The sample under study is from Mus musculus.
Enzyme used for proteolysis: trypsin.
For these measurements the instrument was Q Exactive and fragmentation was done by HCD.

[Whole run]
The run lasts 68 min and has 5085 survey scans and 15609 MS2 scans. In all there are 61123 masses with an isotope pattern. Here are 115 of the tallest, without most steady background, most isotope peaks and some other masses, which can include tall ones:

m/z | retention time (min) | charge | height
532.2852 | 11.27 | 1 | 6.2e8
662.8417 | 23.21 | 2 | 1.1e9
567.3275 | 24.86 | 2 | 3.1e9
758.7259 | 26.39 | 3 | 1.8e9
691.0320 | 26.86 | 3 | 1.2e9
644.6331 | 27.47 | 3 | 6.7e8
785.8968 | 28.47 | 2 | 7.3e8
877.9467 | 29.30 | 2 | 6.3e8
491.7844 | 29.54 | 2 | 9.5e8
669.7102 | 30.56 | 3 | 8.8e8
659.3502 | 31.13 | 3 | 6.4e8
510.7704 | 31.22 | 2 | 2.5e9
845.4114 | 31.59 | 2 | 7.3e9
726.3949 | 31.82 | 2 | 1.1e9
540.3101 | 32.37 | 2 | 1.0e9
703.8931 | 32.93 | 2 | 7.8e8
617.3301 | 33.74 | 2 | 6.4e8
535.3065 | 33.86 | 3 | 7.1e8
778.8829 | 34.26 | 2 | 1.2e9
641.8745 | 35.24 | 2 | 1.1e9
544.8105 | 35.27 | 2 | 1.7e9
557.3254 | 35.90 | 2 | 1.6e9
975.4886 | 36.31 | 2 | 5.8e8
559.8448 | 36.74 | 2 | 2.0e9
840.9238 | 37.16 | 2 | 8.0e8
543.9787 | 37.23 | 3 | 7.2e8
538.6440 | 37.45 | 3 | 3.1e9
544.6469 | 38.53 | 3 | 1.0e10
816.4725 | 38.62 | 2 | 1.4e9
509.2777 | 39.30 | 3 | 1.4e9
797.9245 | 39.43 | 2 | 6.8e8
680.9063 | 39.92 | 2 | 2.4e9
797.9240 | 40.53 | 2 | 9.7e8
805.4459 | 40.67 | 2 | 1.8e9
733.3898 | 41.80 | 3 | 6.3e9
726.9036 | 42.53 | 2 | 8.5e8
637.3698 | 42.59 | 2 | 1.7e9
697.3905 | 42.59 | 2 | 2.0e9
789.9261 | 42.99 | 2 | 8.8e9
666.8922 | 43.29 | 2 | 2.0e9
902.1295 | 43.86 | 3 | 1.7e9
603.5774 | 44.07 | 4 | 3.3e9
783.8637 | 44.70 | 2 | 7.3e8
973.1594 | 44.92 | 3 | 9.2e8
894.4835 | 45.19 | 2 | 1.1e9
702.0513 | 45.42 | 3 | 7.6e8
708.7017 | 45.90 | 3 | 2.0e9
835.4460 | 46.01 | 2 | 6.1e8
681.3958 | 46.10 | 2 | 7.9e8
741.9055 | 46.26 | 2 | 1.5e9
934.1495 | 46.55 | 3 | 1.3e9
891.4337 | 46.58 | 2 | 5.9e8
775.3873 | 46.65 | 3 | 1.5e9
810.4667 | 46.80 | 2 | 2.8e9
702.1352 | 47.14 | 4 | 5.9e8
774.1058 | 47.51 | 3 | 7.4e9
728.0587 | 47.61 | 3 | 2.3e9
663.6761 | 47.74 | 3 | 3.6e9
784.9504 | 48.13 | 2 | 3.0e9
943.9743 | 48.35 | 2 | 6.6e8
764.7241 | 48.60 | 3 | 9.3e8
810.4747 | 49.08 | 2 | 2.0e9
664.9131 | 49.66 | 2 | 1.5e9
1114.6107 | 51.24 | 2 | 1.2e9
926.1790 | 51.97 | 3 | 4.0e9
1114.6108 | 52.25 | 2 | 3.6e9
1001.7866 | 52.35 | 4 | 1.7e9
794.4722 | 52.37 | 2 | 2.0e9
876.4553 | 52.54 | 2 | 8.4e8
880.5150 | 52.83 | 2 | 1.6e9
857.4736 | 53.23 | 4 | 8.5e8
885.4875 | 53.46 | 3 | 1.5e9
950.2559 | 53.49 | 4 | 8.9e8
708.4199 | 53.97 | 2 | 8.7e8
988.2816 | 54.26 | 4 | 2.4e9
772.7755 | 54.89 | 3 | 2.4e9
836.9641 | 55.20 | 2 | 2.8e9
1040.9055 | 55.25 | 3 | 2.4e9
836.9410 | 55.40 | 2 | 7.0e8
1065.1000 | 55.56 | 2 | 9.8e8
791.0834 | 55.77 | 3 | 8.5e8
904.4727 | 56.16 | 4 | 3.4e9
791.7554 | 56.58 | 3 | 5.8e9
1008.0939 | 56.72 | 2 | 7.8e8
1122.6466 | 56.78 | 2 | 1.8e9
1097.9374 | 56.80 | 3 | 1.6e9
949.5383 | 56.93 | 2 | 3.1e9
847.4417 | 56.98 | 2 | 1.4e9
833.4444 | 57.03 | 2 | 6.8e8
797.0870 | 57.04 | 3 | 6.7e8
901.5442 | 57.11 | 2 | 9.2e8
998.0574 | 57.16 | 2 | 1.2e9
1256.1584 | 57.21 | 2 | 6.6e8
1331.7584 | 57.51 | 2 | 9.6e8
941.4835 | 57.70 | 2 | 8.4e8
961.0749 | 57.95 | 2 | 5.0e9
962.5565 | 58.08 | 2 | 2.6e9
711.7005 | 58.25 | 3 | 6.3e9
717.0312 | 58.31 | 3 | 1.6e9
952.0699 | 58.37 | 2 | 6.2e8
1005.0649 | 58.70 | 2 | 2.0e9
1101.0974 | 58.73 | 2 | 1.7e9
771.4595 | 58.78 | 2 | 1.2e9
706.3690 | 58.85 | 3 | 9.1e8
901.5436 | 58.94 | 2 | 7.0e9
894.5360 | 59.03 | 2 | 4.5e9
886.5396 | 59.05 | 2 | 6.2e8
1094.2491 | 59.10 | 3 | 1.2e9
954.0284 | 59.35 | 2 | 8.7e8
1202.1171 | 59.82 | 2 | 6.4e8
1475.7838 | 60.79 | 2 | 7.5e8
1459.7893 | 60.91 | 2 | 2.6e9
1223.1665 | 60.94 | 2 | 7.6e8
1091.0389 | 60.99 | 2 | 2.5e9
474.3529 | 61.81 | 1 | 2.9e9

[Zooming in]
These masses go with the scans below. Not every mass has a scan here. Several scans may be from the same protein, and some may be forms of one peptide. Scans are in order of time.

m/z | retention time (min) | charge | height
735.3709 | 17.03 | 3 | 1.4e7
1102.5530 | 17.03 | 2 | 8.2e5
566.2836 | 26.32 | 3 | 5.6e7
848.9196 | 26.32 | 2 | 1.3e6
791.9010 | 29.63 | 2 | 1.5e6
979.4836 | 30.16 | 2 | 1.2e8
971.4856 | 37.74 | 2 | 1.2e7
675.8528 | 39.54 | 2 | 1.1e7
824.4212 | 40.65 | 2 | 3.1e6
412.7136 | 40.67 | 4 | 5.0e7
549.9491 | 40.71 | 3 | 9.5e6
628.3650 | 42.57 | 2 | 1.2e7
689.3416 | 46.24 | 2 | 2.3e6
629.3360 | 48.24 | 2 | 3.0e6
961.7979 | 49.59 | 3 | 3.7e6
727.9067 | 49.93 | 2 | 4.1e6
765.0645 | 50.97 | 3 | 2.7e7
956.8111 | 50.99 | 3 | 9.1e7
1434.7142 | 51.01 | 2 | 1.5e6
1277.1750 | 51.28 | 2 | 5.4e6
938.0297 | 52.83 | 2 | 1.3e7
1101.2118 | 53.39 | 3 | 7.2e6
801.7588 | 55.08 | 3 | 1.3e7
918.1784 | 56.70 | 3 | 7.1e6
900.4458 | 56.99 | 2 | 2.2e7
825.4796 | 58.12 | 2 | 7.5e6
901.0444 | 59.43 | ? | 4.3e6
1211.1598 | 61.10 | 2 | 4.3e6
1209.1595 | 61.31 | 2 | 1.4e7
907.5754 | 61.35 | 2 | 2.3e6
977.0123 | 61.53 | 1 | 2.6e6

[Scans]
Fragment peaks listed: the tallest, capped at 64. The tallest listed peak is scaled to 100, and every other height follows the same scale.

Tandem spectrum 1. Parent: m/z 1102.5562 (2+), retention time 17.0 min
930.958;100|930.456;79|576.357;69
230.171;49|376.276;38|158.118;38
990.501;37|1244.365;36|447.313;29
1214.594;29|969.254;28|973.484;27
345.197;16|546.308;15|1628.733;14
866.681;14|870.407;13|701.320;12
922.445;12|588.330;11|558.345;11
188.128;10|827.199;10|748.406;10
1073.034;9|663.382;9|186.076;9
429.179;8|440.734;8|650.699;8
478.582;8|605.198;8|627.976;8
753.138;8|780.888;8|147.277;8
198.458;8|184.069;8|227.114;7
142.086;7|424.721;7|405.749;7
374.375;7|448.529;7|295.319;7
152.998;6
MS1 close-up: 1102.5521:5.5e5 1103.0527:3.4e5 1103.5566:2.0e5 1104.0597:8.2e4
Leading candidate: [TMT6plex]-DSRPSQAAGDNQGDEAK[TMT6plex]
Confidence: 90%
Peak annotations: y1 (376.276), y2 (447.313), y3 (576.357), y5 (748.406), y7 (990.501), y16(2+) (930.456), b1 (345.197), b3 (588.330), b10 (1214.594), b14 (1628.733), y3-18 (558.345), y7-17 (973.484), intact tag (230.171), y16(2+) M+1 (930.958)

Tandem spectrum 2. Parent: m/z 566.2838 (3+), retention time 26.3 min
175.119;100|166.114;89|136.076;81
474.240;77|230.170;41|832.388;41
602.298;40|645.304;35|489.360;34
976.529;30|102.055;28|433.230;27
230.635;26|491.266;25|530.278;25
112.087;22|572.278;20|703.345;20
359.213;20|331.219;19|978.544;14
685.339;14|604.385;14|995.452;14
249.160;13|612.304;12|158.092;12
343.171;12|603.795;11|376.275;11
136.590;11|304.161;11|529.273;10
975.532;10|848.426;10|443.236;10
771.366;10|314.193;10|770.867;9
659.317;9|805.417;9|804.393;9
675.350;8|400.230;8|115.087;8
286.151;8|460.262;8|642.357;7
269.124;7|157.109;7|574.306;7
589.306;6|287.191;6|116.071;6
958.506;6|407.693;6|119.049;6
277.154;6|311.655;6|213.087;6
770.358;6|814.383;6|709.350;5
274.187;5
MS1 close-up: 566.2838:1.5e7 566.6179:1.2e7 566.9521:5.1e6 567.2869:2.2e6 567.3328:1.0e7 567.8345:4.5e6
Leading candidate: [TMT6plex]-EDQTEYLEERR
Confidence: 99%
Peak annotations: y1 (175.119), y2 (331.219), y2(2+) (166.114), y3 (460.262), y3(2+) (230.635), y4 (589.306), y6(2+) (433.230), y9(2+) (612.304), b1 (359.213), b2 (474.240), b3 (602.298), b4 (703.345), b5 (832.388), b6 (995.452), y1-18 (157.109), y1-17 (158.092), y2-17 (314.193), y3-17 (443.236), y4-17 (572.278), y4-18(2+) (286.151), y6-17 (848.426), y9-17(2+) (603.795), b4-18 (685.339), b5-18 (814.383), a3 (574.306), a4 (675.350), a5 (804.393), internal YL-28 (249.160), internal YL (277.154), Imm-E (102.055), Imm-R-17 (112.087), Imm-Y (136.076), intact tag (230.170)

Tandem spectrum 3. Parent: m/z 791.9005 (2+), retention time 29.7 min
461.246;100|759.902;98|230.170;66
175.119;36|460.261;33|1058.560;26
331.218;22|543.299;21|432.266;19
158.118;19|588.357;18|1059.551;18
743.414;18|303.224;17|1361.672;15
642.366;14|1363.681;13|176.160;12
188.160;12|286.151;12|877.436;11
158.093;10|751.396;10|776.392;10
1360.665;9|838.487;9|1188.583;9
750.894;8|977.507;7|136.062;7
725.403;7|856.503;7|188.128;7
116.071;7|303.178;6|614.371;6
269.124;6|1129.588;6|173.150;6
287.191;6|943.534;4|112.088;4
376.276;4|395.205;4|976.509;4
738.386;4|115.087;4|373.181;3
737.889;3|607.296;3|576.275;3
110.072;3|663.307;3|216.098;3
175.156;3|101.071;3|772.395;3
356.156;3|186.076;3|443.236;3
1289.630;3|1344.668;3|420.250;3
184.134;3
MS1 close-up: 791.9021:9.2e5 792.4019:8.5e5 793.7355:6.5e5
Leading candidate: [TMT6plex]-TEM[Oxidation]VTISDASQR
Confidence: 99%
Peak annotations: y1 (175.119), y2 (303.178), y4 (461.246), y5 (576.275), y6 (663.307), y7 (776.392), y8 (877.436), y9 (976.509), b1 (331.218), b2 (460.261), b3 (607.296), y1-17 (158.093), y2-17 (286.151), y3-17 (373.181), y4-18 (443.236), y10-64 (1059.551), y11-64 (1188.583), b3-64 (543.299), b4-64 (642.366), b5-64 (743.414), b6-64 (856.503), b7-64 (943.534), b8-64 (1058.560), b9-64 (1129.588), a1 (303.224), a2 (432.266), prec-64(2+) (759.902), Imm-Q (101.071), Imm-R-17 (112.088), intact tag (230.170)

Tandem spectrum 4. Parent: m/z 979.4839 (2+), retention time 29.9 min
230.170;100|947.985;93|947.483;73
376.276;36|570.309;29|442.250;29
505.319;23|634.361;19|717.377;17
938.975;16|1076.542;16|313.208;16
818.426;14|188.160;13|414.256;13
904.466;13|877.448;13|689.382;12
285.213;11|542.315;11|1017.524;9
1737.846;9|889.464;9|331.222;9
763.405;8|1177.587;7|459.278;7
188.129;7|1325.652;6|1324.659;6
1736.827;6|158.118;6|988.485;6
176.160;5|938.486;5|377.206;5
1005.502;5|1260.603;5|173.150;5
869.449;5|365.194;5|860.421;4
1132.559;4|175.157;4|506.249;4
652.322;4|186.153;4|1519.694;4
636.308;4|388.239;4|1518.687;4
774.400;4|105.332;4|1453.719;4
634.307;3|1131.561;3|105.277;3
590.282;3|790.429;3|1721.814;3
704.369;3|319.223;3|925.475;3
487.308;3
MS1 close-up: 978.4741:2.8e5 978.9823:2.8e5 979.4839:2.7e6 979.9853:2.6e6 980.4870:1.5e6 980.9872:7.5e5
Leading candidate: [TMT6plex]-M[Oxidation]EQFTAQNEEEK[TMT6plex]
Confidence: 99%
Peak annotations: y1 (376.276), y2 (505.319), y3 (634.361), y4 (763.405), y5 (877.448), y6 (1005.502), y7 (1076.542), y8 (1177.587), y9 (1324.659), b1 (377.206), b2 (506.249), b3 (634.307), y2-18 (487.308), y5-17 (860.421), y6-17 (988.485), b2-64 (442.250), b3-64 (570.309), b4-64 (717.377), b5-64 (818.426), b6-64 (889.464), b7-64 (1017.524), b8-64 (1131.561), b9-64 (1260.603), b11-64 (1518.687), prec-64(2+) (947.483), intact tag (230.170), prec-64(2+) M+1 (947.985), b8-64 M+1 (1132.559), y9 M+1 (1325.652), b11-64 M+1 (1519.694)

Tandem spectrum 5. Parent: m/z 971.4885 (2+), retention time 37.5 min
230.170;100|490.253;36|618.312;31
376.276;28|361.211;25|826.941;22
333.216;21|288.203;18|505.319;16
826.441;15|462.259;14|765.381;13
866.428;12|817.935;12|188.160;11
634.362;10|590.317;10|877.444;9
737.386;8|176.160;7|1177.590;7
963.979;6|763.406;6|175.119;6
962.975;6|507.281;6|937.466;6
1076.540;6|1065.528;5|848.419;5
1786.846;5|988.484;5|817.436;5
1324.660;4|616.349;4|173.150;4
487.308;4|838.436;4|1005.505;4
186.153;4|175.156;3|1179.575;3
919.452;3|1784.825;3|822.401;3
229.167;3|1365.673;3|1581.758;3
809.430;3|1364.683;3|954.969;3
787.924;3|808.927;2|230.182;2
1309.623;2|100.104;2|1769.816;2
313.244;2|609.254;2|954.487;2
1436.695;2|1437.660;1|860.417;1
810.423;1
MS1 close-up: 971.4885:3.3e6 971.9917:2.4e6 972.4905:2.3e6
Compared with scan 4, this peptide measures about 15.99 Da lighter. Recurring here: that scan's y2, y3, y4, y5, y6, y7, y8 and y9. Shifted by that mass: that scan's b1 to 361.211, b2 to 490.253, b3 to 618.312.
Leading candidate: [TMT6plex]-MEQFTAQNEEEK[TMT6plex]
Confidence: 99%
Peak annotations: y1 (376.276), y2 (505.319), y3 (634.362), y4 (763.406), y5 (877.444), y6 (1005.505), y7 (1076.540), y8 (1177.590), y9 (1324.660), y11 (1581.758), b1 (361.211), b2 (490.253), b3 (618.312), b4 (765.381), b5 (866.428), b6 (937.466), b7 (1065.528), b8 (1179.575), b10 (1437.660), y2-18 (487.308), y3-18 (616.349), y5-17 (860.417), y6-17 (988.484), b5-18 (848.419), b6-18 (919.452), a1 (333.216), a2 (462.259), a3 (590.317), a4 (737.386), a5 (838.436), prec-17(2+) (962.975), intact tag (230.170)

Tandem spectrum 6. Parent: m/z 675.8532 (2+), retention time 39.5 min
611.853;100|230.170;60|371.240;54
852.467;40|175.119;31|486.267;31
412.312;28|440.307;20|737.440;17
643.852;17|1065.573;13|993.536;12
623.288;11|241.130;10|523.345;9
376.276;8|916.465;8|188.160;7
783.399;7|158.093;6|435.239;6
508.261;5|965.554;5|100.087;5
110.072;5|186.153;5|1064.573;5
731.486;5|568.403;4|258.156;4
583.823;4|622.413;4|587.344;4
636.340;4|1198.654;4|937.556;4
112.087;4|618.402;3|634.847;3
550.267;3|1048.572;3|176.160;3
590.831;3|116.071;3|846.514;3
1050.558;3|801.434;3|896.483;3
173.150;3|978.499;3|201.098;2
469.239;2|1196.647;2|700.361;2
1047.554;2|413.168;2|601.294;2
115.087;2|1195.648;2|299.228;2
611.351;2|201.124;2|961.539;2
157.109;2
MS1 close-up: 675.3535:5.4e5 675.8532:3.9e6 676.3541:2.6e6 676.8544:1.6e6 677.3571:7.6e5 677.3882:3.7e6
Leading candidate: [TMT6plex]-PIM[Oxidation]VDDIM[Oxidation]R
Confidence: 99%
Peak annotations: y1 (175.119), y3 (435.239), y4 (550.267), b2 (440.307), b3 (587.344), b5 (801.434), b6 (916.465), y1-18 (157.109), y1-17 (158.093), y2-64 (258.156), y3-64 (371.240), y4-64 (486.267), y5-64 (601.294), y6-64 (700.361), b3-64 (523.345), b4-64 (622.413), b5-64 (737.440), b6-64 (852.467), b7-64 (965.554), a1 (299.228), a2 (412.312), prec-64(2+) (643.852), Imm-R-17 (112.087), intact tag (230.170)

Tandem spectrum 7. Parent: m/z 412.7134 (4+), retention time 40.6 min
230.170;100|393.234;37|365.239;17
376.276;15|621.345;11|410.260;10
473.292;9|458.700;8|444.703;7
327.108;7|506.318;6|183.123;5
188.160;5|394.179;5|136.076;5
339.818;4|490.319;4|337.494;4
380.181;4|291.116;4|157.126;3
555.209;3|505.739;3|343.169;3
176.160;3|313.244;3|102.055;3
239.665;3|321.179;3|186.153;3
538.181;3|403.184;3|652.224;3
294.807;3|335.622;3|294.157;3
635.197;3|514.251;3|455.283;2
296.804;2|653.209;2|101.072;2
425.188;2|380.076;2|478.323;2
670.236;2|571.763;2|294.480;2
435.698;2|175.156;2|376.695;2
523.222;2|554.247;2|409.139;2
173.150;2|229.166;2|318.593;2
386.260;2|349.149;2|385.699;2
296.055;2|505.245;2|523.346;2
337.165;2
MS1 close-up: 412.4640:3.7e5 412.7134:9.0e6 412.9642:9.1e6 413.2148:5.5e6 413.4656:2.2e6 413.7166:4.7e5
Leading candidate: [TMT6plex]-YIDQEELNK[TMT6plex] with a calcium ion in place of two protons (+37.947 Da); the site is not settled
Confidence: 90%
Peak annotations: y1 (376.276), y2 (490.319), y4(2+) (385.699), y6(2+) (514.251), y7(2+) (571.763), b1 (393.234), b2 (506.318), b3 (621.345), y2-17 (473.292), y4-18(2+) (376.695), y6-18(2+) (505.245), y6-17(2+) (505.739), a1 (365.239), a2 (478.323), internal QEE[Cation:Ca]L (538.181), Imm-Q (101.072), Imm-E (102.055), Imm-Y (136.076), intact tag (230.170)

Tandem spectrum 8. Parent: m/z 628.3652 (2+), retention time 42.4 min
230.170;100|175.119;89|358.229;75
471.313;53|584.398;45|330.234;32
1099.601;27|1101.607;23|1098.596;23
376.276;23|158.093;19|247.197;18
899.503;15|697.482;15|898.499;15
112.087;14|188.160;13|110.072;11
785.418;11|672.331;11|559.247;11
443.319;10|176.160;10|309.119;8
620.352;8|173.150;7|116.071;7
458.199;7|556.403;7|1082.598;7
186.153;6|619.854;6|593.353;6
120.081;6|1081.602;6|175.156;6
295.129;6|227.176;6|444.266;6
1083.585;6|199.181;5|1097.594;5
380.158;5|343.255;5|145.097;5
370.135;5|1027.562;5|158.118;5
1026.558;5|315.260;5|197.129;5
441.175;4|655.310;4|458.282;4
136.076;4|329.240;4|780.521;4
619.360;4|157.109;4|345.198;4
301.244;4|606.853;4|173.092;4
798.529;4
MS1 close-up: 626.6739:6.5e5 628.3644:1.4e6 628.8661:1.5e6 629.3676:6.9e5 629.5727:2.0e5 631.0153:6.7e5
Leading candidate: [TMT6plex]-QLLLTAD[Dehydrated]DR
Confidence: 45%
Competing matches: [TMT6plex]-QLLLTADD[Dehydrated]R - 45%
These differ only in where the modification sits.
Peak annotations (first sequence): y1 (175.119), y4 (458.199), y5 (559.247), y6 (672.331), y7 (785.418), y8 (898.499), b1 (358.229), b2 (471.313), b3 (584.398), b4 (697.482), b5 (798.529), b8 (1081.602), y1-18 (157.109), y1-17 (158.093), y3-17 (370.135), y4-17 (441.175), y6-17 (655.310), b5-18 (780.521), a1 (330.234), a2 (443.319), a3 (556.403), prec-18(2+) (619.360), prec-17(2+) (619.854), internal TA-28 (145.097), internal TA (173.092), internal LL-28 (199.181), internal LL (227.176), Imm-R-17 (112.087), intact tag (230.170), prec-17(2+) M+1 (620.352), y8 M+1 (899.503), b8 M+1 (1082.598)

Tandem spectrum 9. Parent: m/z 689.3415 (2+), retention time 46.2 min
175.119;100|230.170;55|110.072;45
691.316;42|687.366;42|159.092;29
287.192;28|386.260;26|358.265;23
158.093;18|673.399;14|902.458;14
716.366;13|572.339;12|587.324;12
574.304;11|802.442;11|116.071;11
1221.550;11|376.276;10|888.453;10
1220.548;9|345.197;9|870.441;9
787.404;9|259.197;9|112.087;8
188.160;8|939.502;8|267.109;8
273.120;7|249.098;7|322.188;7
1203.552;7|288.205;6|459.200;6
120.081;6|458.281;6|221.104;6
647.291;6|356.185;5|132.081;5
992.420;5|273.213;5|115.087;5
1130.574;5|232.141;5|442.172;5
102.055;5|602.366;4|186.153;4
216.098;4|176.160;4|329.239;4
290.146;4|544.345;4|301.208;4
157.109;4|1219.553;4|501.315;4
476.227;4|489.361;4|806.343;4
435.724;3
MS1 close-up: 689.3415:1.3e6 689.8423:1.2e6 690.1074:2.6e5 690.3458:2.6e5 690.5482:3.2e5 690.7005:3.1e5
Leading candidate: [TMT6plex]-GVWDTNWDR
Confidence: 99%
Peak annotations: y1 (175.119), y2 (290.146), y3 (476.227), y5 (691.316), y6 (806.343), y7 (992.420), b1 (287.192), b2 (386.260), b3 (572.339), b4 (687.366), b6 (902.458), y1-18 (157.109), y1-17 (158.093), y2-17 (273.120), y3-17 (459.200), a1 (259.197), a2 (358.265), a3 (544.345), internal TN (216.098), Imm-R-17 (112.087), Imm-W (159.092), intact tag (230.170)

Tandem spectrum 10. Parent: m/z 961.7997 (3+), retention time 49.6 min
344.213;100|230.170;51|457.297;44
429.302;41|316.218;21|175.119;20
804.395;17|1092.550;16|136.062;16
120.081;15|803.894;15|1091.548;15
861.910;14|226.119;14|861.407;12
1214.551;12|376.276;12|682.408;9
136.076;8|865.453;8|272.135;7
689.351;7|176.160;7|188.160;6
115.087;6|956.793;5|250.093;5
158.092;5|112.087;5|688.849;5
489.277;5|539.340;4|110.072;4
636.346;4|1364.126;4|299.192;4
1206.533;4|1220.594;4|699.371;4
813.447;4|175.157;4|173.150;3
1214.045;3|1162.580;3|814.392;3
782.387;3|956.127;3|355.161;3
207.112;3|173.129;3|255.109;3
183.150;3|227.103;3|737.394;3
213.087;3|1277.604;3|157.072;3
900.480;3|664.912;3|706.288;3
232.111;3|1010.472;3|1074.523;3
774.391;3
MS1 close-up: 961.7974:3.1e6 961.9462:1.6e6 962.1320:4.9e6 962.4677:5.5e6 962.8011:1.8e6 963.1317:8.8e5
Leading candidate: [TMT6plex]-NIPQMSFDDTEREPEQTFSLNR
Confidence: 99%
Peak annotations: y1 (175.119), y4 (489.277), y5 (636.346), y6 (737.394), y7 (865.453), y9 (1091.548), y10 (1220.594), y11(2+) (688.849), y13(2+) (803.894), y14(2+) (861.407), y20(2+) (1214.045), b1 (344.213), b2 (457.297), b4 (682.408), b5 (813.447), b6 (900.480), b8 (1162.580), b9 (1277.604), y1-17 (158.092), y2-17 (272.135), y9-17 (1074.523), a1 (316.218), a2 (429.302), prec-17(3+) (956.127), internal PQ (226.119), internal EP (227.103), internal PEQ (355.161), internal PQMSFD (706.288), Imm-R-17 (112.087), Imm-F (120.081), intact tag (230.170), y11(2+) M+1 (689.351), y13(2+) M+1 (804.395), y14(2+) M+1 (861.910), y9 M+1 (1092.550)

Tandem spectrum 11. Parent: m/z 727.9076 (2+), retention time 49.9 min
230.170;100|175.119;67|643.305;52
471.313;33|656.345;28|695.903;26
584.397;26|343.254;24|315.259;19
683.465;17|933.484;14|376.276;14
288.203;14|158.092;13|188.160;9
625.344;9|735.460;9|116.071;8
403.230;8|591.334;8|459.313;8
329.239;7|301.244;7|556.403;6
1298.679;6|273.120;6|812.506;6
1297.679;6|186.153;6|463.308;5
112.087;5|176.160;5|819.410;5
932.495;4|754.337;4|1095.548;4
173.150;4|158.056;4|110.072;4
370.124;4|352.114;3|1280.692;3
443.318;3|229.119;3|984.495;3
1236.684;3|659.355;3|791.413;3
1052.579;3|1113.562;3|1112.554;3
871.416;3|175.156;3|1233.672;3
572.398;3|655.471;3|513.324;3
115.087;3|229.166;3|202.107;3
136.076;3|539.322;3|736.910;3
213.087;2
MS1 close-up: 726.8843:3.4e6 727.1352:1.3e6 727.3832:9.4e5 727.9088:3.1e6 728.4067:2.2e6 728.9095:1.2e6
Leading candidate: [TMT6plex]-IQLVEE[Dehydrated]ELDR
Confidence: 45%
Competing matches: [TMT6plex]-IQLVEEE[Dehydrated]LDR - 45%
These differ only in where the modification sits.
Peak annotations (first sequence): y1 (175.119), y3 (403.230), y5 (643.305), y7 (871.416), y8 (984.495), y9 (1112.554), b1 (343.254), b2 (471.313), b3 (584.397), b4 (683.465), b5 (812.506), b7 (1052.579), b9 (1280.692), y1-17 (158.092), y2-17 (273.120), y6-18 (754.337), a1 (315.259), a2 (443.318), a3 (556.403), a4 (655.471), internal VE (229.119), internal EE[Dehydrated]E-18 (352.114), internal EE[Dehydrated]E (370.124), Imm-R-17 (112.087), intact tag (230.170), y9 M+1 (1113.562)

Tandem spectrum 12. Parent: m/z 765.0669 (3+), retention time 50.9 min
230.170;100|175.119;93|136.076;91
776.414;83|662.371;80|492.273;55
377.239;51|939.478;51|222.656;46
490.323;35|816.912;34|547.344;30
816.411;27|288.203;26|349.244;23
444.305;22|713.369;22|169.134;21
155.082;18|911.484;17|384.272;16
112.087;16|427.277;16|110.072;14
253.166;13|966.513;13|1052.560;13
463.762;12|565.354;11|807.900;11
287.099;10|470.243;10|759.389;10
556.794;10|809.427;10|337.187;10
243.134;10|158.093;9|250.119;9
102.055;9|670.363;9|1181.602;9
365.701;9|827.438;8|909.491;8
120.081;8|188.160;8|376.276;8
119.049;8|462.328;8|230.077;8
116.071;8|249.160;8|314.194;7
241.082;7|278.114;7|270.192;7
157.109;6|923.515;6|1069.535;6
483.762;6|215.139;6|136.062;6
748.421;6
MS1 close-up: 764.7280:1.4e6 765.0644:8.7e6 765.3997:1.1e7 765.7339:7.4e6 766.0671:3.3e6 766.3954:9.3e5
Leading candidate: [TMT6plex]-FLGN[Deamidated]NYLEEGPVGNDIRR
Confidence: 99%
Peak annotations: y1 (175.119), y3 (444.305), y3(2+) (222.656), y5(2+) (337.187), y6(2+) (365.701), y8(2+) (463.762), y9(2+) (492.273), y10(2+) (556.794), y13(2+) (759.389), y14(2+) (816.411), b1 (377.239), b2 (490.323), b3 (547.344), b4 (662.371), b5 (776.414), b6 (939.478), b7 (1052.560), b8 (1181.602), y1-18 (157.109), y1-17 (158.093), y2-17 (314.194), y3-17 (427.277), y6-17 (713.369), y8-17 (909.491), y9-17 (966.513), y9-17(2+) (483.762), y14-17(2+) (807.900), a1 (349.244), a2 (462.328), a5 (748.421), a6 (911.484), internal GP (155.082), internal LE-28 (215.139), internal N[Deamidated]N (230.077), internal LE (243.134), internal NY-28 (250.119), internal IR (270.192), internal NY (278.114), internal GN[Deamidated]N (287.099), Imm-E (102.055), Imm-R-17 (112.087), Imm-F (120.081), Imm-Y (136.076), intact tag (230.170), y14(2+) M+1 (816.912)

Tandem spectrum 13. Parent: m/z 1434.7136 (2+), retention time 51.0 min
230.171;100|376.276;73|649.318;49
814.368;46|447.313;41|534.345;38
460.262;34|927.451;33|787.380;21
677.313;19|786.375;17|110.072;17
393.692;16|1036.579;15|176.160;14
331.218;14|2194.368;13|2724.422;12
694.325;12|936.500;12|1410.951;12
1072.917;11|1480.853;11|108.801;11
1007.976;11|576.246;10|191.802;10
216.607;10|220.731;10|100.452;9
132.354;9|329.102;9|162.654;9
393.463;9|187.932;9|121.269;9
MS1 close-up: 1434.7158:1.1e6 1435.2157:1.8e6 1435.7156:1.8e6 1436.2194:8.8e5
Leading candidate: [TMT6plex]-TEGC[Carbamidomethyl]HLYLSEDALDC[Carbamidomethyl]EIVSAK[TMT6plex]
Confidence: 90%
Peak annotations: y1 (376.276), y2 (447.313), y3 (534.345), b1 (331.218), b2 (460.262), b4 (677.313), b5 (814.368), b6 (927.451), a4 (649.318), a5 (786.375), Imm-H (110.072), intact tag (230.171)

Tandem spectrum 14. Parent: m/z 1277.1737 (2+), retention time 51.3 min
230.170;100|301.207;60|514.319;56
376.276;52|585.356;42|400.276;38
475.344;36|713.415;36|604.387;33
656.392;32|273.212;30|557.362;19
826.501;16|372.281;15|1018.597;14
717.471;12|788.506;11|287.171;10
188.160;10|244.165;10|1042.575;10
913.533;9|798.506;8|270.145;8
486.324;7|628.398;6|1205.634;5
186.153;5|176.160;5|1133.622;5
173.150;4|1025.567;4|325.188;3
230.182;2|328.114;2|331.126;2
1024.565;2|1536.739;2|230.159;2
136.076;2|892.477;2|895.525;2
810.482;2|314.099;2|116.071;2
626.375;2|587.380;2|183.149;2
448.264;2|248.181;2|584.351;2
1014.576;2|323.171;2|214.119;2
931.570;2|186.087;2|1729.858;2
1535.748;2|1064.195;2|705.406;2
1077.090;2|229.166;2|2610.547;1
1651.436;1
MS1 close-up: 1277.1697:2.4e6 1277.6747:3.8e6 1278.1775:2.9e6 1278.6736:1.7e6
Leading candidate: [TMT6plex]-AVNAAGLSEYSQDSE[Methyl]AIEVK[TMT6plex]
Confidence: 90%
Peak annotations: y1 (376.276), y2 (475.344), y3 (604.387), y4 (717.471), y5 (788.506), y6 (931.570), y7 (1018.597), y8 (1133.622), b1 (301.207), b2 (400.276), b3 (514.319), b4 (585.356), b5 (656.392), b6 (713.415), b7 (826.501), b8 (913.533), b9 (1042.575), b10 (1205.634), b13 (1535.748), b8-18 (895.525), b9-18 (1024.565), a1 (273.212), a2 (372.281), a3 (486.324), a4 (557.362), a5 (628.398), a7 (798.506), a9 (1014.576), internal NA (186.087), internal VN (214.119), internal SQD (331.126), Imm-Y (136.076), intact tag (230.170), b13 M+1 (1536.739)

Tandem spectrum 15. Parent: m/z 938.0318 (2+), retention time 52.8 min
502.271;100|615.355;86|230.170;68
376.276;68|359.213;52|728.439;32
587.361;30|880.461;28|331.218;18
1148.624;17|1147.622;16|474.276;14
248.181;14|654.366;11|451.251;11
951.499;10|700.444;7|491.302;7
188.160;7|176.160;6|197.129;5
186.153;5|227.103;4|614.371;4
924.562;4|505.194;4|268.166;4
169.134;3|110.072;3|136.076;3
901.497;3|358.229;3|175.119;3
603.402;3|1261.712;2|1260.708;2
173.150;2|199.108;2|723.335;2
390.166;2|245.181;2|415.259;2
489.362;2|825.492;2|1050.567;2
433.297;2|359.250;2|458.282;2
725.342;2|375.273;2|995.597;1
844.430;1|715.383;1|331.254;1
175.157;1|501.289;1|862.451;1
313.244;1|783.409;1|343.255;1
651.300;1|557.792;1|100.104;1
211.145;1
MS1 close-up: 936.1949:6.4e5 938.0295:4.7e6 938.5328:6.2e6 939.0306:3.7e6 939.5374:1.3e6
Leading candidate: [TMT6plex]-EE[Methyl]IIPVAPEYDK[TMT6plex]
Confidence: 90%
Peak annotations: y1 (376.276), y2 (491.302), y3 (654.366), y4 (783.409), y5 (880.461), y6 (951.499), y7 (1050.567), y8 (1147.622), y9 (1260.708), b1 (359.213), b2 (502.271), b3 (615.355), b4 (728.439), b5 (825.492), b6 (924.562), b7 (995.597), y1-17 (359.250), y5-18 (862.451), a1 (331.218), a2 (474.276), a3 (587.361), a4 (700.444), internal PV-28 (169.134), internal PV (197.129), internal PE-28 (199.108), internal IP (211.145), internal PE (227.103), internal PVA (268.166), internal PEY (390.166), internal PEYD (505.194), Imm-Y (136.076), intact tag (230.170), y8 M+1 (1148.624), y9 M+1 (1261.712)

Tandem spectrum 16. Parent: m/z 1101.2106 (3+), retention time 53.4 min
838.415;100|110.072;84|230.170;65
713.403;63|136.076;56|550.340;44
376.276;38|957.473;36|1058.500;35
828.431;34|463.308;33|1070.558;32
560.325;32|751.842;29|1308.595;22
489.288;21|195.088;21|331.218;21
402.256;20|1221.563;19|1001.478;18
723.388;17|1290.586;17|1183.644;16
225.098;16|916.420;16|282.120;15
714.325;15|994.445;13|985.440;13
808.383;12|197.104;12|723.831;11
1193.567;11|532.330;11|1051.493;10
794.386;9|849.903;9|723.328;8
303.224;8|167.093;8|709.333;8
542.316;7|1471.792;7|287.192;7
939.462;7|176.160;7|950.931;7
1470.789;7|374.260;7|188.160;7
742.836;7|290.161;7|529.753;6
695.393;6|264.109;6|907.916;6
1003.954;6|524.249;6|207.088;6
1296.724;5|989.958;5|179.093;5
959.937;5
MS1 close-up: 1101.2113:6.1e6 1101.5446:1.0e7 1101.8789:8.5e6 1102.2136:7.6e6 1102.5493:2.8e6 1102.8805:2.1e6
Leading candidate: [TMT6plex]-TASAYDYGYSHGLTDSSLLLEDYSSK[TMT6plex]
Confidence: 99%
Peak annotations: y1 (376.276), y2 (463.308), y3 (550.340), y4 (713.403), y5 (828.431), y6 (957.473), y7 (1070.558), y8 (1183.644), y9 (1296.724), y11 (1470.789), b1 (331.218), b2 (402.256), b3 (489.288), b4 (560.325), b5 (723.388), b6 (838.415), b7 (1001.478), b8 (1058.500), b9 (1221.563), b10 (1308.595), b11(2+) (723.328), b12(2+) (751.842), b13(2+) (808.383), b15(2+) (916.420), b16(2+) (959.937), y3-18 (532.330), y4-18 (695.393), y6-18 (939.462), b4-18 (542.316), b10-18 (1290.586), b11-18(2+) (714.325), b12-18(2+) (742.836), b14-18(2+) (849.903), b16-18(2+) (950.931), b17-18(2+) (994.445), a1 (303.224), a2 (374.260), a9 (1193.567), internal HG-28 (167.093), internal HG (195.088), internal SH-28 (197.104), internal SH-18 (207.088), internal SH (225.098), internal SHG-18 (264.109), internal SHG (282.120), Imm-H (110.072), Imm-Y (136.076), intact tag (230.170), b11(2+) M+1 (723.831), y11 M+1 (1471.792)

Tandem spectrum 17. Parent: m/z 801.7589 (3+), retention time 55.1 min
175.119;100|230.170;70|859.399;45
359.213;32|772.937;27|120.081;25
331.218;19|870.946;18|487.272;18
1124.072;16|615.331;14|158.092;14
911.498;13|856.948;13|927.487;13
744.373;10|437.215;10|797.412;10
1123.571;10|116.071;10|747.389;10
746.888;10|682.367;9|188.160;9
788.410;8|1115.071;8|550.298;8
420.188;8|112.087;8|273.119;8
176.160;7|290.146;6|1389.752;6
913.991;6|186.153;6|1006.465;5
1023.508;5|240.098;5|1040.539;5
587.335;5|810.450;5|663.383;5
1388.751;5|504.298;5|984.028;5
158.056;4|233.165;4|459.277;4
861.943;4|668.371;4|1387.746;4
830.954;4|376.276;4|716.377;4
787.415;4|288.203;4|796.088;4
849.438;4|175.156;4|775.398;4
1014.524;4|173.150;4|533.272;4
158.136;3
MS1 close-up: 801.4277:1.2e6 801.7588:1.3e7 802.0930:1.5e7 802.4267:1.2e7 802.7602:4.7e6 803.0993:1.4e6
Leading candidate: [TMT6plex]-EQQEDFK[TMT6plex]ETFLLFDR
Confidence: 75%
Peak annotations: y1 (175.119), y2 (290.146), y3 (437.215), y4 (550.298), y5 (663.383), y6 (810.450), y7 (911.498), y8 (1040.539), y10(2+) (772.937), b1 (359.213), b2 (487.272), b3 (615.331), b4 (744.373), b5 (859.399), b6 (1006.465), b7(2+) (682.367), b8(2+) (746.888), b9(2+) (797.412), b10(2+) (870.946), b11(2+) (927.487), b12(2+) (984.028), b14(2+) (1115.071), y1-17 (158.092), y2-17 (273.119), y3-17 (420.188), y4-17 (533.272), y8-17 (1023.508), y14-17(2+) (1014.524), b9-18(2+) (788.410), b10-18(2+) (861.943), a1 (331.218), a2 (459.277), a3 (587.335), a4 (716.377), prec-17(3+) (796.088), Imm-R-17 (112.087), Imm-F (120.081), intact tag (230.170), b8(2+) M+1 (747.389)

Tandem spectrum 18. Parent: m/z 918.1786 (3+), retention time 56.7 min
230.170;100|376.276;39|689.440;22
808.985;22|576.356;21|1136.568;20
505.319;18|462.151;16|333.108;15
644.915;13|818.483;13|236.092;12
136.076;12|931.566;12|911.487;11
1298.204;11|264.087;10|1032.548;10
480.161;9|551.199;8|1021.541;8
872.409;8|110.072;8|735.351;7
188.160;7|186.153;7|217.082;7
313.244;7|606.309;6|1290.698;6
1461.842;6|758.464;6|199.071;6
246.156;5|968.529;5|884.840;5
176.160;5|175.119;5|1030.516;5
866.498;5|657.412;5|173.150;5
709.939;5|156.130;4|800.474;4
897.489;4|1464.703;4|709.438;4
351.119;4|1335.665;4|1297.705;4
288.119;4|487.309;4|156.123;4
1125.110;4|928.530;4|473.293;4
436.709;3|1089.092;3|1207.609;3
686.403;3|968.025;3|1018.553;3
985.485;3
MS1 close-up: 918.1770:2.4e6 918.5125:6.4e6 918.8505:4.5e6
Leading candidate: [TMT6plex]-YSEALK[Succinyl]DAQEK[TMT6plex]LELAEK[TMT6plex]
Confidence: 90%
Peak annotations: y1 (376.276), y2 (505.319), y3 (576.356), y4 (689.440), y5 (818.483), y6 (931.566), y7(2+) (644.915), y8(2+) (709.438), y10(2+) (808.985), y11(2+) (866.498), b6 (1021.541), b7 (1136.568), b8 (1207.609), b9 (1335.665), b10 (1464.703), b11(2+) (911.487), b12(2+) (968.025), b13(2+) (1032.548), b14(2+) (1089.092), y2-18 (487.309), y5-18 (800.474), internal SE-18 (199.071), internal SE (217.082), internal SEA (288.119), internal AQEK[TMT6plex] (686.403), Imm-Y (136.076), intact tag (230.170), y8(2+) M+1 (709.939), b12(2+) M+1 (968.529)

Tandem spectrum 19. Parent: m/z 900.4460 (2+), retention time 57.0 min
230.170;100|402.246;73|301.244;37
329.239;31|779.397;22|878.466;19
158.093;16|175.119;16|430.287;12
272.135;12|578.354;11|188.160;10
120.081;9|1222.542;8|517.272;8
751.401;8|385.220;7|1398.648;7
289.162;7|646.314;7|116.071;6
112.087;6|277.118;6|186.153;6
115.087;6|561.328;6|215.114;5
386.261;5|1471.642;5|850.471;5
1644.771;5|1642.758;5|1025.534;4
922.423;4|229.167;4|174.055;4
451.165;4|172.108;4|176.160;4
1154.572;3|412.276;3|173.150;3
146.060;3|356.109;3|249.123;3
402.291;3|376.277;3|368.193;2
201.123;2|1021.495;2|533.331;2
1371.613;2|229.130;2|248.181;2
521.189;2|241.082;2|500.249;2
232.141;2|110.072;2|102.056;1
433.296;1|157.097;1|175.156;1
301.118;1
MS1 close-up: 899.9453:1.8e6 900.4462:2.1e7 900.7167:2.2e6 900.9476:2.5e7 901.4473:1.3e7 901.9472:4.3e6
Leading candidate: [TMT6plex]-VTMW[Dioxidation]VFEEDIGGR
Confidence: 90%
Peak annotations: y1 (175.119), y2 (232.141), y3 (289.162), y4 (402.246), y5 (517.272), y6 (646.314), y8 (922.423), y9 (1021.495), y12 (1471.642), b1 (329.239), b2 (430.287), b3 (561.328), b4 (779.397), b5 (878.466), b6 (1025.534), b7 (1154.572), b9 (1398.648), y1-17 (158.093), y2-17 (215.114), y3-17 (272.135), y4-17 (385.220), y5-17 (500.249), y10-17 (1222.542), b2-18 (412.276), a1 (301.244), a2 (402.291), a3 (533.331), a4 (751.401), a5 (850.471), internal FE-28 (249.123), internal FE (277.118), internal TMW[Dioxidation] (451.165), internal FEED (521.189), Imm-E (102.056), Imm-R-17 (112.087), Imm-F (120.081), intact tag (230.170)

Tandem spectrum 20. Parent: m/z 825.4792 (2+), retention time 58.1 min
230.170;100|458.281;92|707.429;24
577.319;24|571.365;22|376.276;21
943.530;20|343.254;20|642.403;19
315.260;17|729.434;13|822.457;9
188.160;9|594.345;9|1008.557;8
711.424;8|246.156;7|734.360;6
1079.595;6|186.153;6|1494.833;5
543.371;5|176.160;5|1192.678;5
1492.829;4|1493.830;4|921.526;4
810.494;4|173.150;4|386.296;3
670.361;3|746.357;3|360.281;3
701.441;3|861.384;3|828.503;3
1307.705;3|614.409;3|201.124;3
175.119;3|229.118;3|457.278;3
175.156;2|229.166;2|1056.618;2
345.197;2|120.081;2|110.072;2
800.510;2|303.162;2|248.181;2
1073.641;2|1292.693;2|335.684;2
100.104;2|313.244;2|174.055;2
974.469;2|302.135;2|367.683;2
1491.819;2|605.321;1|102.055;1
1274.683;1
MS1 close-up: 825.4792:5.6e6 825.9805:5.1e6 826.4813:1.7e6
Leading candidate: [TMT6plex]-LDLASVDLW[Dioxidation]K[TMT6plex]
Confidence: 90%
Peak annotations: y1 (376.276), y2 (594.345), y3 (707.429), y4 (822.457), y5 (921.526), y6 (1008.557), y7 (1079.595), y8 (1192.678), y9 (1307.705), b1 (343.254), b2 (458.281), b3 (571.365), b4 (642.403), b5 (729.434), b6 (828.503), b7 (943.530), b8 (1056.618), b9 (1274.683), y2-17 (577.319), b5-18 (711.424), b6-18 (810.494), a1 (315.260), a3 (543.371), a4 (614.409), a5 (701.441), a6 (800.510), internal DL-28 (201.124), internal DL (229.118), internal SVD (302.135), intact tag (230.170)

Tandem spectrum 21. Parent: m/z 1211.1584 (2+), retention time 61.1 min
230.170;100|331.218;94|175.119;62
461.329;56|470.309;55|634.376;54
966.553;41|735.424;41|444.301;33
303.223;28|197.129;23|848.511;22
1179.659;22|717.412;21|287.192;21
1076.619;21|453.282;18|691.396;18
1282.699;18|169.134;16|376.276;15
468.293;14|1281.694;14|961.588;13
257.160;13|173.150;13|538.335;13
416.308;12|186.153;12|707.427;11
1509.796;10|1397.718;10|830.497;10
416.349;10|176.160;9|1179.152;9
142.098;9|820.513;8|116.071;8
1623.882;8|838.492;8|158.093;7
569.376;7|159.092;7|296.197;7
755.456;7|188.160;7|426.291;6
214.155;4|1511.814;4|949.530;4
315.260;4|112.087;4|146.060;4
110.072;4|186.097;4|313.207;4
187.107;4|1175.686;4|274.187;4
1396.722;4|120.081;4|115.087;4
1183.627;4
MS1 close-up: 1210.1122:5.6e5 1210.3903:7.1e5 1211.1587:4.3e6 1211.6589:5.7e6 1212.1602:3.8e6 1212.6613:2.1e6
Leading candidate: [TMT6plex]-TLW[Trp->Kynurenin]TILDVTDQM[Oxidation]WVPVVR
Confidence: 90%
Peak annotations: y1 (175.119), y2 (274.187), y4 (470.309), y5 (569.376), y6 (755.456), b1 (331.218), b2 (444.301), b3 (634.376), b4 (735.424), b5 (848.511), b6 (961.588), b7 (1076.619), b8 (1175.686), y1-17 (158.093), y2-17 (257.160), y4-17 (453.282), y7-64 (838.492), y8-64 (966.553), y11-64 (1281.694), y12-64 (1396.722), b2-18 (426.291), b4-18 (717.412), b5-18 (830.497), a1 (303.223), a2 (416.308), a4 (707.427), a5 (820.513), prec-64(2+) (1179.152), internal VP-28 (169.134), internal VP (197.129), internal VPV (296.197), Imm-R-17 (112.087), Imm-W (159.092), intact tag (230.170), prec-64(2+) M+1 (1179.659), y11-64 M+1 (1282.699)

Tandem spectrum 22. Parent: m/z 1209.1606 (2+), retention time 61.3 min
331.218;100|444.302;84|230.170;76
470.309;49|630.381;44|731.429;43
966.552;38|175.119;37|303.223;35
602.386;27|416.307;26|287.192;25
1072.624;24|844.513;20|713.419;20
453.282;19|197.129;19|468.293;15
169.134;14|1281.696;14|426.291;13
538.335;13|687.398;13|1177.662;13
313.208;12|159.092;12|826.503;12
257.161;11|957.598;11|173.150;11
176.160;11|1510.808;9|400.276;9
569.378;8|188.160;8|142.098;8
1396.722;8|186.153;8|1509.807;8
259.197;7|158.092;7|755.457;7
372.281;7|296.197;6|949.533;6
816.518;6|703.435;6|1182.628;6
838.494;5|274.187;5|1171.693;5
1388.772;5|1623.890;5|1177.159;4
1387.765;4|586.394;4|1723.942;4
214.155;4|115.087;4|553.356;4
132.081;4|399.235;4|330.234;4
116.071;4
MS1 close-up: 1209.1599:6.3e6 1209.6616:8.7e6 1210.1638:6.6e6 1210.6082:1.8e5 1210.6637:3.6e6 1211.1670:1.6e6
Relative to scan 21, this peptide measures about 4.00 Da lighter. Shared peaks include scan 21's b1, b2, y1, y2, y4, y5 and y6. Moved by the same mass: that scan's b3 to 630.381, b4 to 731.429, b5 to 844.513, b6 to 957.598, b7 to 1072.624.
Leading candidate: [TMT6plex]-TLWTILDVTDQM[Oxidation]WVPVVR
Confidence: 99%
Peak annotations: y1 (175.119), y2 (274.187), y4 (470.309), y5 (569.378), y6 (755.457), b1 (331.218), b2 (444.302), b3 (630.381), b4 (731.429), b5 (844.513), b6 (957.598), b7 (1072.624), b8 (1171.693), b10 (1387.765), y1-17 (158.092), y2-17 (257.161), y4-17 (453.282), y7-64 (838.494), y8-64 (966.552), y10-64 (1182.628), y11-64 (1281.696), y12-64 (1396.722), y13-64 (1509.807), y15-64 (1723.942), b2-18 (426.291), b4-18 (713.419), b5-18 (826.503), a1 (303.223), a2 (416.307), a3 (602.386), a4 (703.435), a5 (816.518), prec-64(2+) (1177.159), internal VP-28 (169.134), internal VP (197.129), internal VPV (296.197), Imm-W (159.092), intact tag (230.170), b10 M+1 (1388.772), y13-64 M+1 (1510.808)

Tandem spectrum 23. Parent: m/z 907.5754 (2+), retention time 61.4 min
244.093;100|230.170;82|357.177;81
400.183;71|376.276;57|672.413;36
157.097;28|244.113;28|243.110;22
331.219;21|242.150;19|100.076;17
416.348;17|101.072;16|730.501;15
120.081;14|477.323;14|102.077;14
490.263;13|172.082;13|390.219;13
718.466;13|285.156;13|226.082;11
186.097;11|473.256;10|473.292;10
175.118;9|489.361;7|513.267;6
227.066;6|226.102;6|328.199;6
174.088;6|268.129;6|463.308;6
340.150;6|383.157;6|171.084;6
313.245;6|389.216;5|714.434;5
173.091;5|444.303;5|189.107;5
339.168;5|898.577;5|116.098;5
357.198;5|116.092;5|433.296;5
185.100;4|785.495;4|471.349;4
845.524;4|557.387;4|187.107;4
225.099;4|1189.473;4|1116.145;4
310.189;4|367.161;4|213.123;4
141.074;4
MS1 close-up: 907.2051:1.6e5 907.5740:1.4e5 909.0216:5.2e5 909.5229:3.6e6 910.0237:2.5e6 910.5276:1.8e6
Leading candidate: [TMT6plex]-TLLDILADGAILK[TMT6plex]
Confidence: 99%
Peak annotations: y1 (376.276), y2 (489.361), y5 (730.501), y6 (845.524), b1 (331.219), b2 (444.303), b3 (557.387), b4 (672.413), b5 (785.495), b6 (898.577), y2-18 (471.349), intact tag (230.170)

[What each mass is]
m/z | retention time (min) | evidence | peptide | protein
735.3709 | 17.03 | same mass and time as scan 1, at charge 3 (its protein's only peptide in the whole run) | [TMT6plex]-DSRPSQAAGDNQGDEAK[TMT6plex] | Thrap3 (rests on one peptide)
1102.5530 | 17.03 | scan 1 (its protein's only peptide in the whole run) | [TMT6plex]-DSRPSQAAGDNQGDEAK[TMT6plex] | Thrap3 (rests on one peptide)
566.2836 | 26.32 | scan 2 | [TMT6plex]-EDQTEYLEERR | Hsp90ab1 (or a close relative)
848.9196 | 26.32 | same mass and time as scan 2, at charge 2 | [TMT6plex]-EDQTEYLEERR | Hsp90ab1 (or a close relative)
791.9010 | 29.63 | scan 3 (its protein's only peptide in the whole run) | [TMT6plex]-TEM[Oxidation]VTISDASQR | Epb41l2 (rests on one peptide)
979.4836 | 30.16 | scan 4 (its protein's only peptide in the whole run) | [TMT6plex]-M[Oxidation]EQFTAQNEEEK[TMT6plex] | Synpo2 (rests on one peptide)
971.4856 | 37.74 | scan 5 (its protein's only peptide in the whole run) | [TMT6plex]-MEQFTAQNEEEK[TMT6plex] | Synpo2 (rests on one peptide)
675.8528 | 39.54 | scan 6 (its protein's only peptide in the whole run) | [TMT6plex]-PIM[Oxidation]VDDIM[Oxidation]R | Protein C19orf12 homolog (Q8WUR0) (rests on one peptide)
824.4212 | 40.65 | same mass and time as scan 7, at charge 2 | [TMT6plex]-YIDQEELNK[TMT6plex] with a calcium ion in place of two protons (+37.947 Da) (unlocalised) | Hsp90ab1 (or a close relative)
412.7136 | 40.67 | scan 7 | [TMT6plex]-YIDQEELNK[TMT6plex] and a calcium ion in place of two protons (+37.947 Da), position not fixed by the fragments | Hsp90ab1 (or a close relative)
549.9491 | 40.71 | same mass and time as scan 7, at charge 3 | [TMT6plex]-YIDQEELNK[TMT6plex], carrying a calcium ion in place of two protons (+37.947 Da) at an undetermined site | Hsp90ab1 (or a close relative)
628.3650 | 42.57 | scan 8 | [TMT6plex]-QLLLTAD[Dehydrated]DR (site uncertain) | Aldoa
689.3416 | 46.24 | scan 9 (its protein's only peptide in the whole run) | [TMT6plex]-GVWDTNWDR | Pgam5 (rests on one peptide)
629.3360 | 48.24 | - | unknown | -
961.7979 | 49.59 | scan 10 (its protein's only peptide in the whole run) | [TMT6plex]-NIPQMSFDDTEREPEQTFSLNR | Pithd1 (rests on one peptide)
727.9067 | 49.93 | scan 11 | [TMT6plex]-IQLVEE[Dehydrated]ELDR (site uncertain) | Tpm1 (or a close relative)
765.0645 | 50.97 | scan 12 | [TMT6plex]-FLGN[Deamidated]NYLEEGPVGNDIRR | Ampd1
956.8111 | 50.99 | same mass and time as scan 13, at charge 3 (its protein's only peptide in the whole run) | [TMT6plex]-TEGC[Carbamidomethyl]HLYLSEDALDC[Carbamidomethyl]EIVSAK[TMT6plex] | Cap2 (rests on one peptide)
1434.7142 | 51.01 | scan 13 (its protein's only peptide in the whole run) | [TMT6plex]-TEGC[Carbamidomethyl]HLYLSEDALDC[Carbamidomethyl]EIVSAK[TMT6plex] | Cap2 (rests on one peptide)
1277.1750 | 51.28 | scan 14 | [TMT6plex]-AVNAAGLSEYSQDSE[Methyl]AIEVK[TMT6plex] | Myom1
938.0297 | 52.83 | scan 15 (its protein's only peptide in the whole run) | [TMT6plex]-EE[Methyl]IIPVAPEYDK[TMT6plex] | Acadm (rests on one peptide)
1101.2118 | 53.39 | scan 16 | [TMT6plex]-TASAYDYGYSHGLTDSSLLLEDYSSK[TMT6plex] | Myom1
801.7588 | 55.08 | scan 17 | [TMT6plex]-EQQEDFK[TMT6plex]ETFLLFDR (uncertain) | -
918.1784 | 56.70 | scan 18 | [TMT6plex]-YSEALK[Succinyl]DAQEK[TMT6plex]LELAEK[TMT6plex] | Tpm1 (or a close relative)
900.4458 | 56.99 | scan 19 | [TMT6plex]-VTMW[Dioxidation]VFEEDIGGR | Gpd1
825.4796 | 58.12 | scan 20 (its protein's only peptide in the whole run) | [TMT6plex]-LDLASVDLW[Dioxidation]K[TMT6plex] | Cdnf (rests on one peptide)
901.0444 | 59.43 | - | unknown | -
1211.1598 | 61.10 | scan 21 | [TMT6plex]-TLW[Trp->Kynurenin]TILDVTDQM[Oxidation]WVPVVR | Pgam2
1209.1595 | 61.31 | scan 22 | [TMT6plex]-TLWTILDVTDQM[Oxidation]WVPVVR | Pgam2
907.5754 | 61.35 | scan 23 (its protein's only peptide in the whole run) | [TMT6plex]-TLLDILADGAILK[TMT6plex] | Exd2 (rests on one peptide)
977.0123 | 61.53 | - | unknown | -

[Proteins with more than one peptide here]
- Scans 2 and 7: 2 peptides of Heat shock protein HSP 90-beta (Hsp90ab1, P11499). These scans cover residues 187-197 and 276-284 of its 724 residues. Each could also come from a close relative.
- Scans 11 and 18: 2 peptides of Tropomyosin alpha-1 chain (Tpm1, P58771). These scans cover residues 60-76 and 92-101 of its 284 residues. Each could also come from a close relative.
- Scans 14 and 16: 2 peptides of Myomesin-1 (Myom1, Q62234). These scans cover residues 97-122 and 793-812 of its 1667 residues.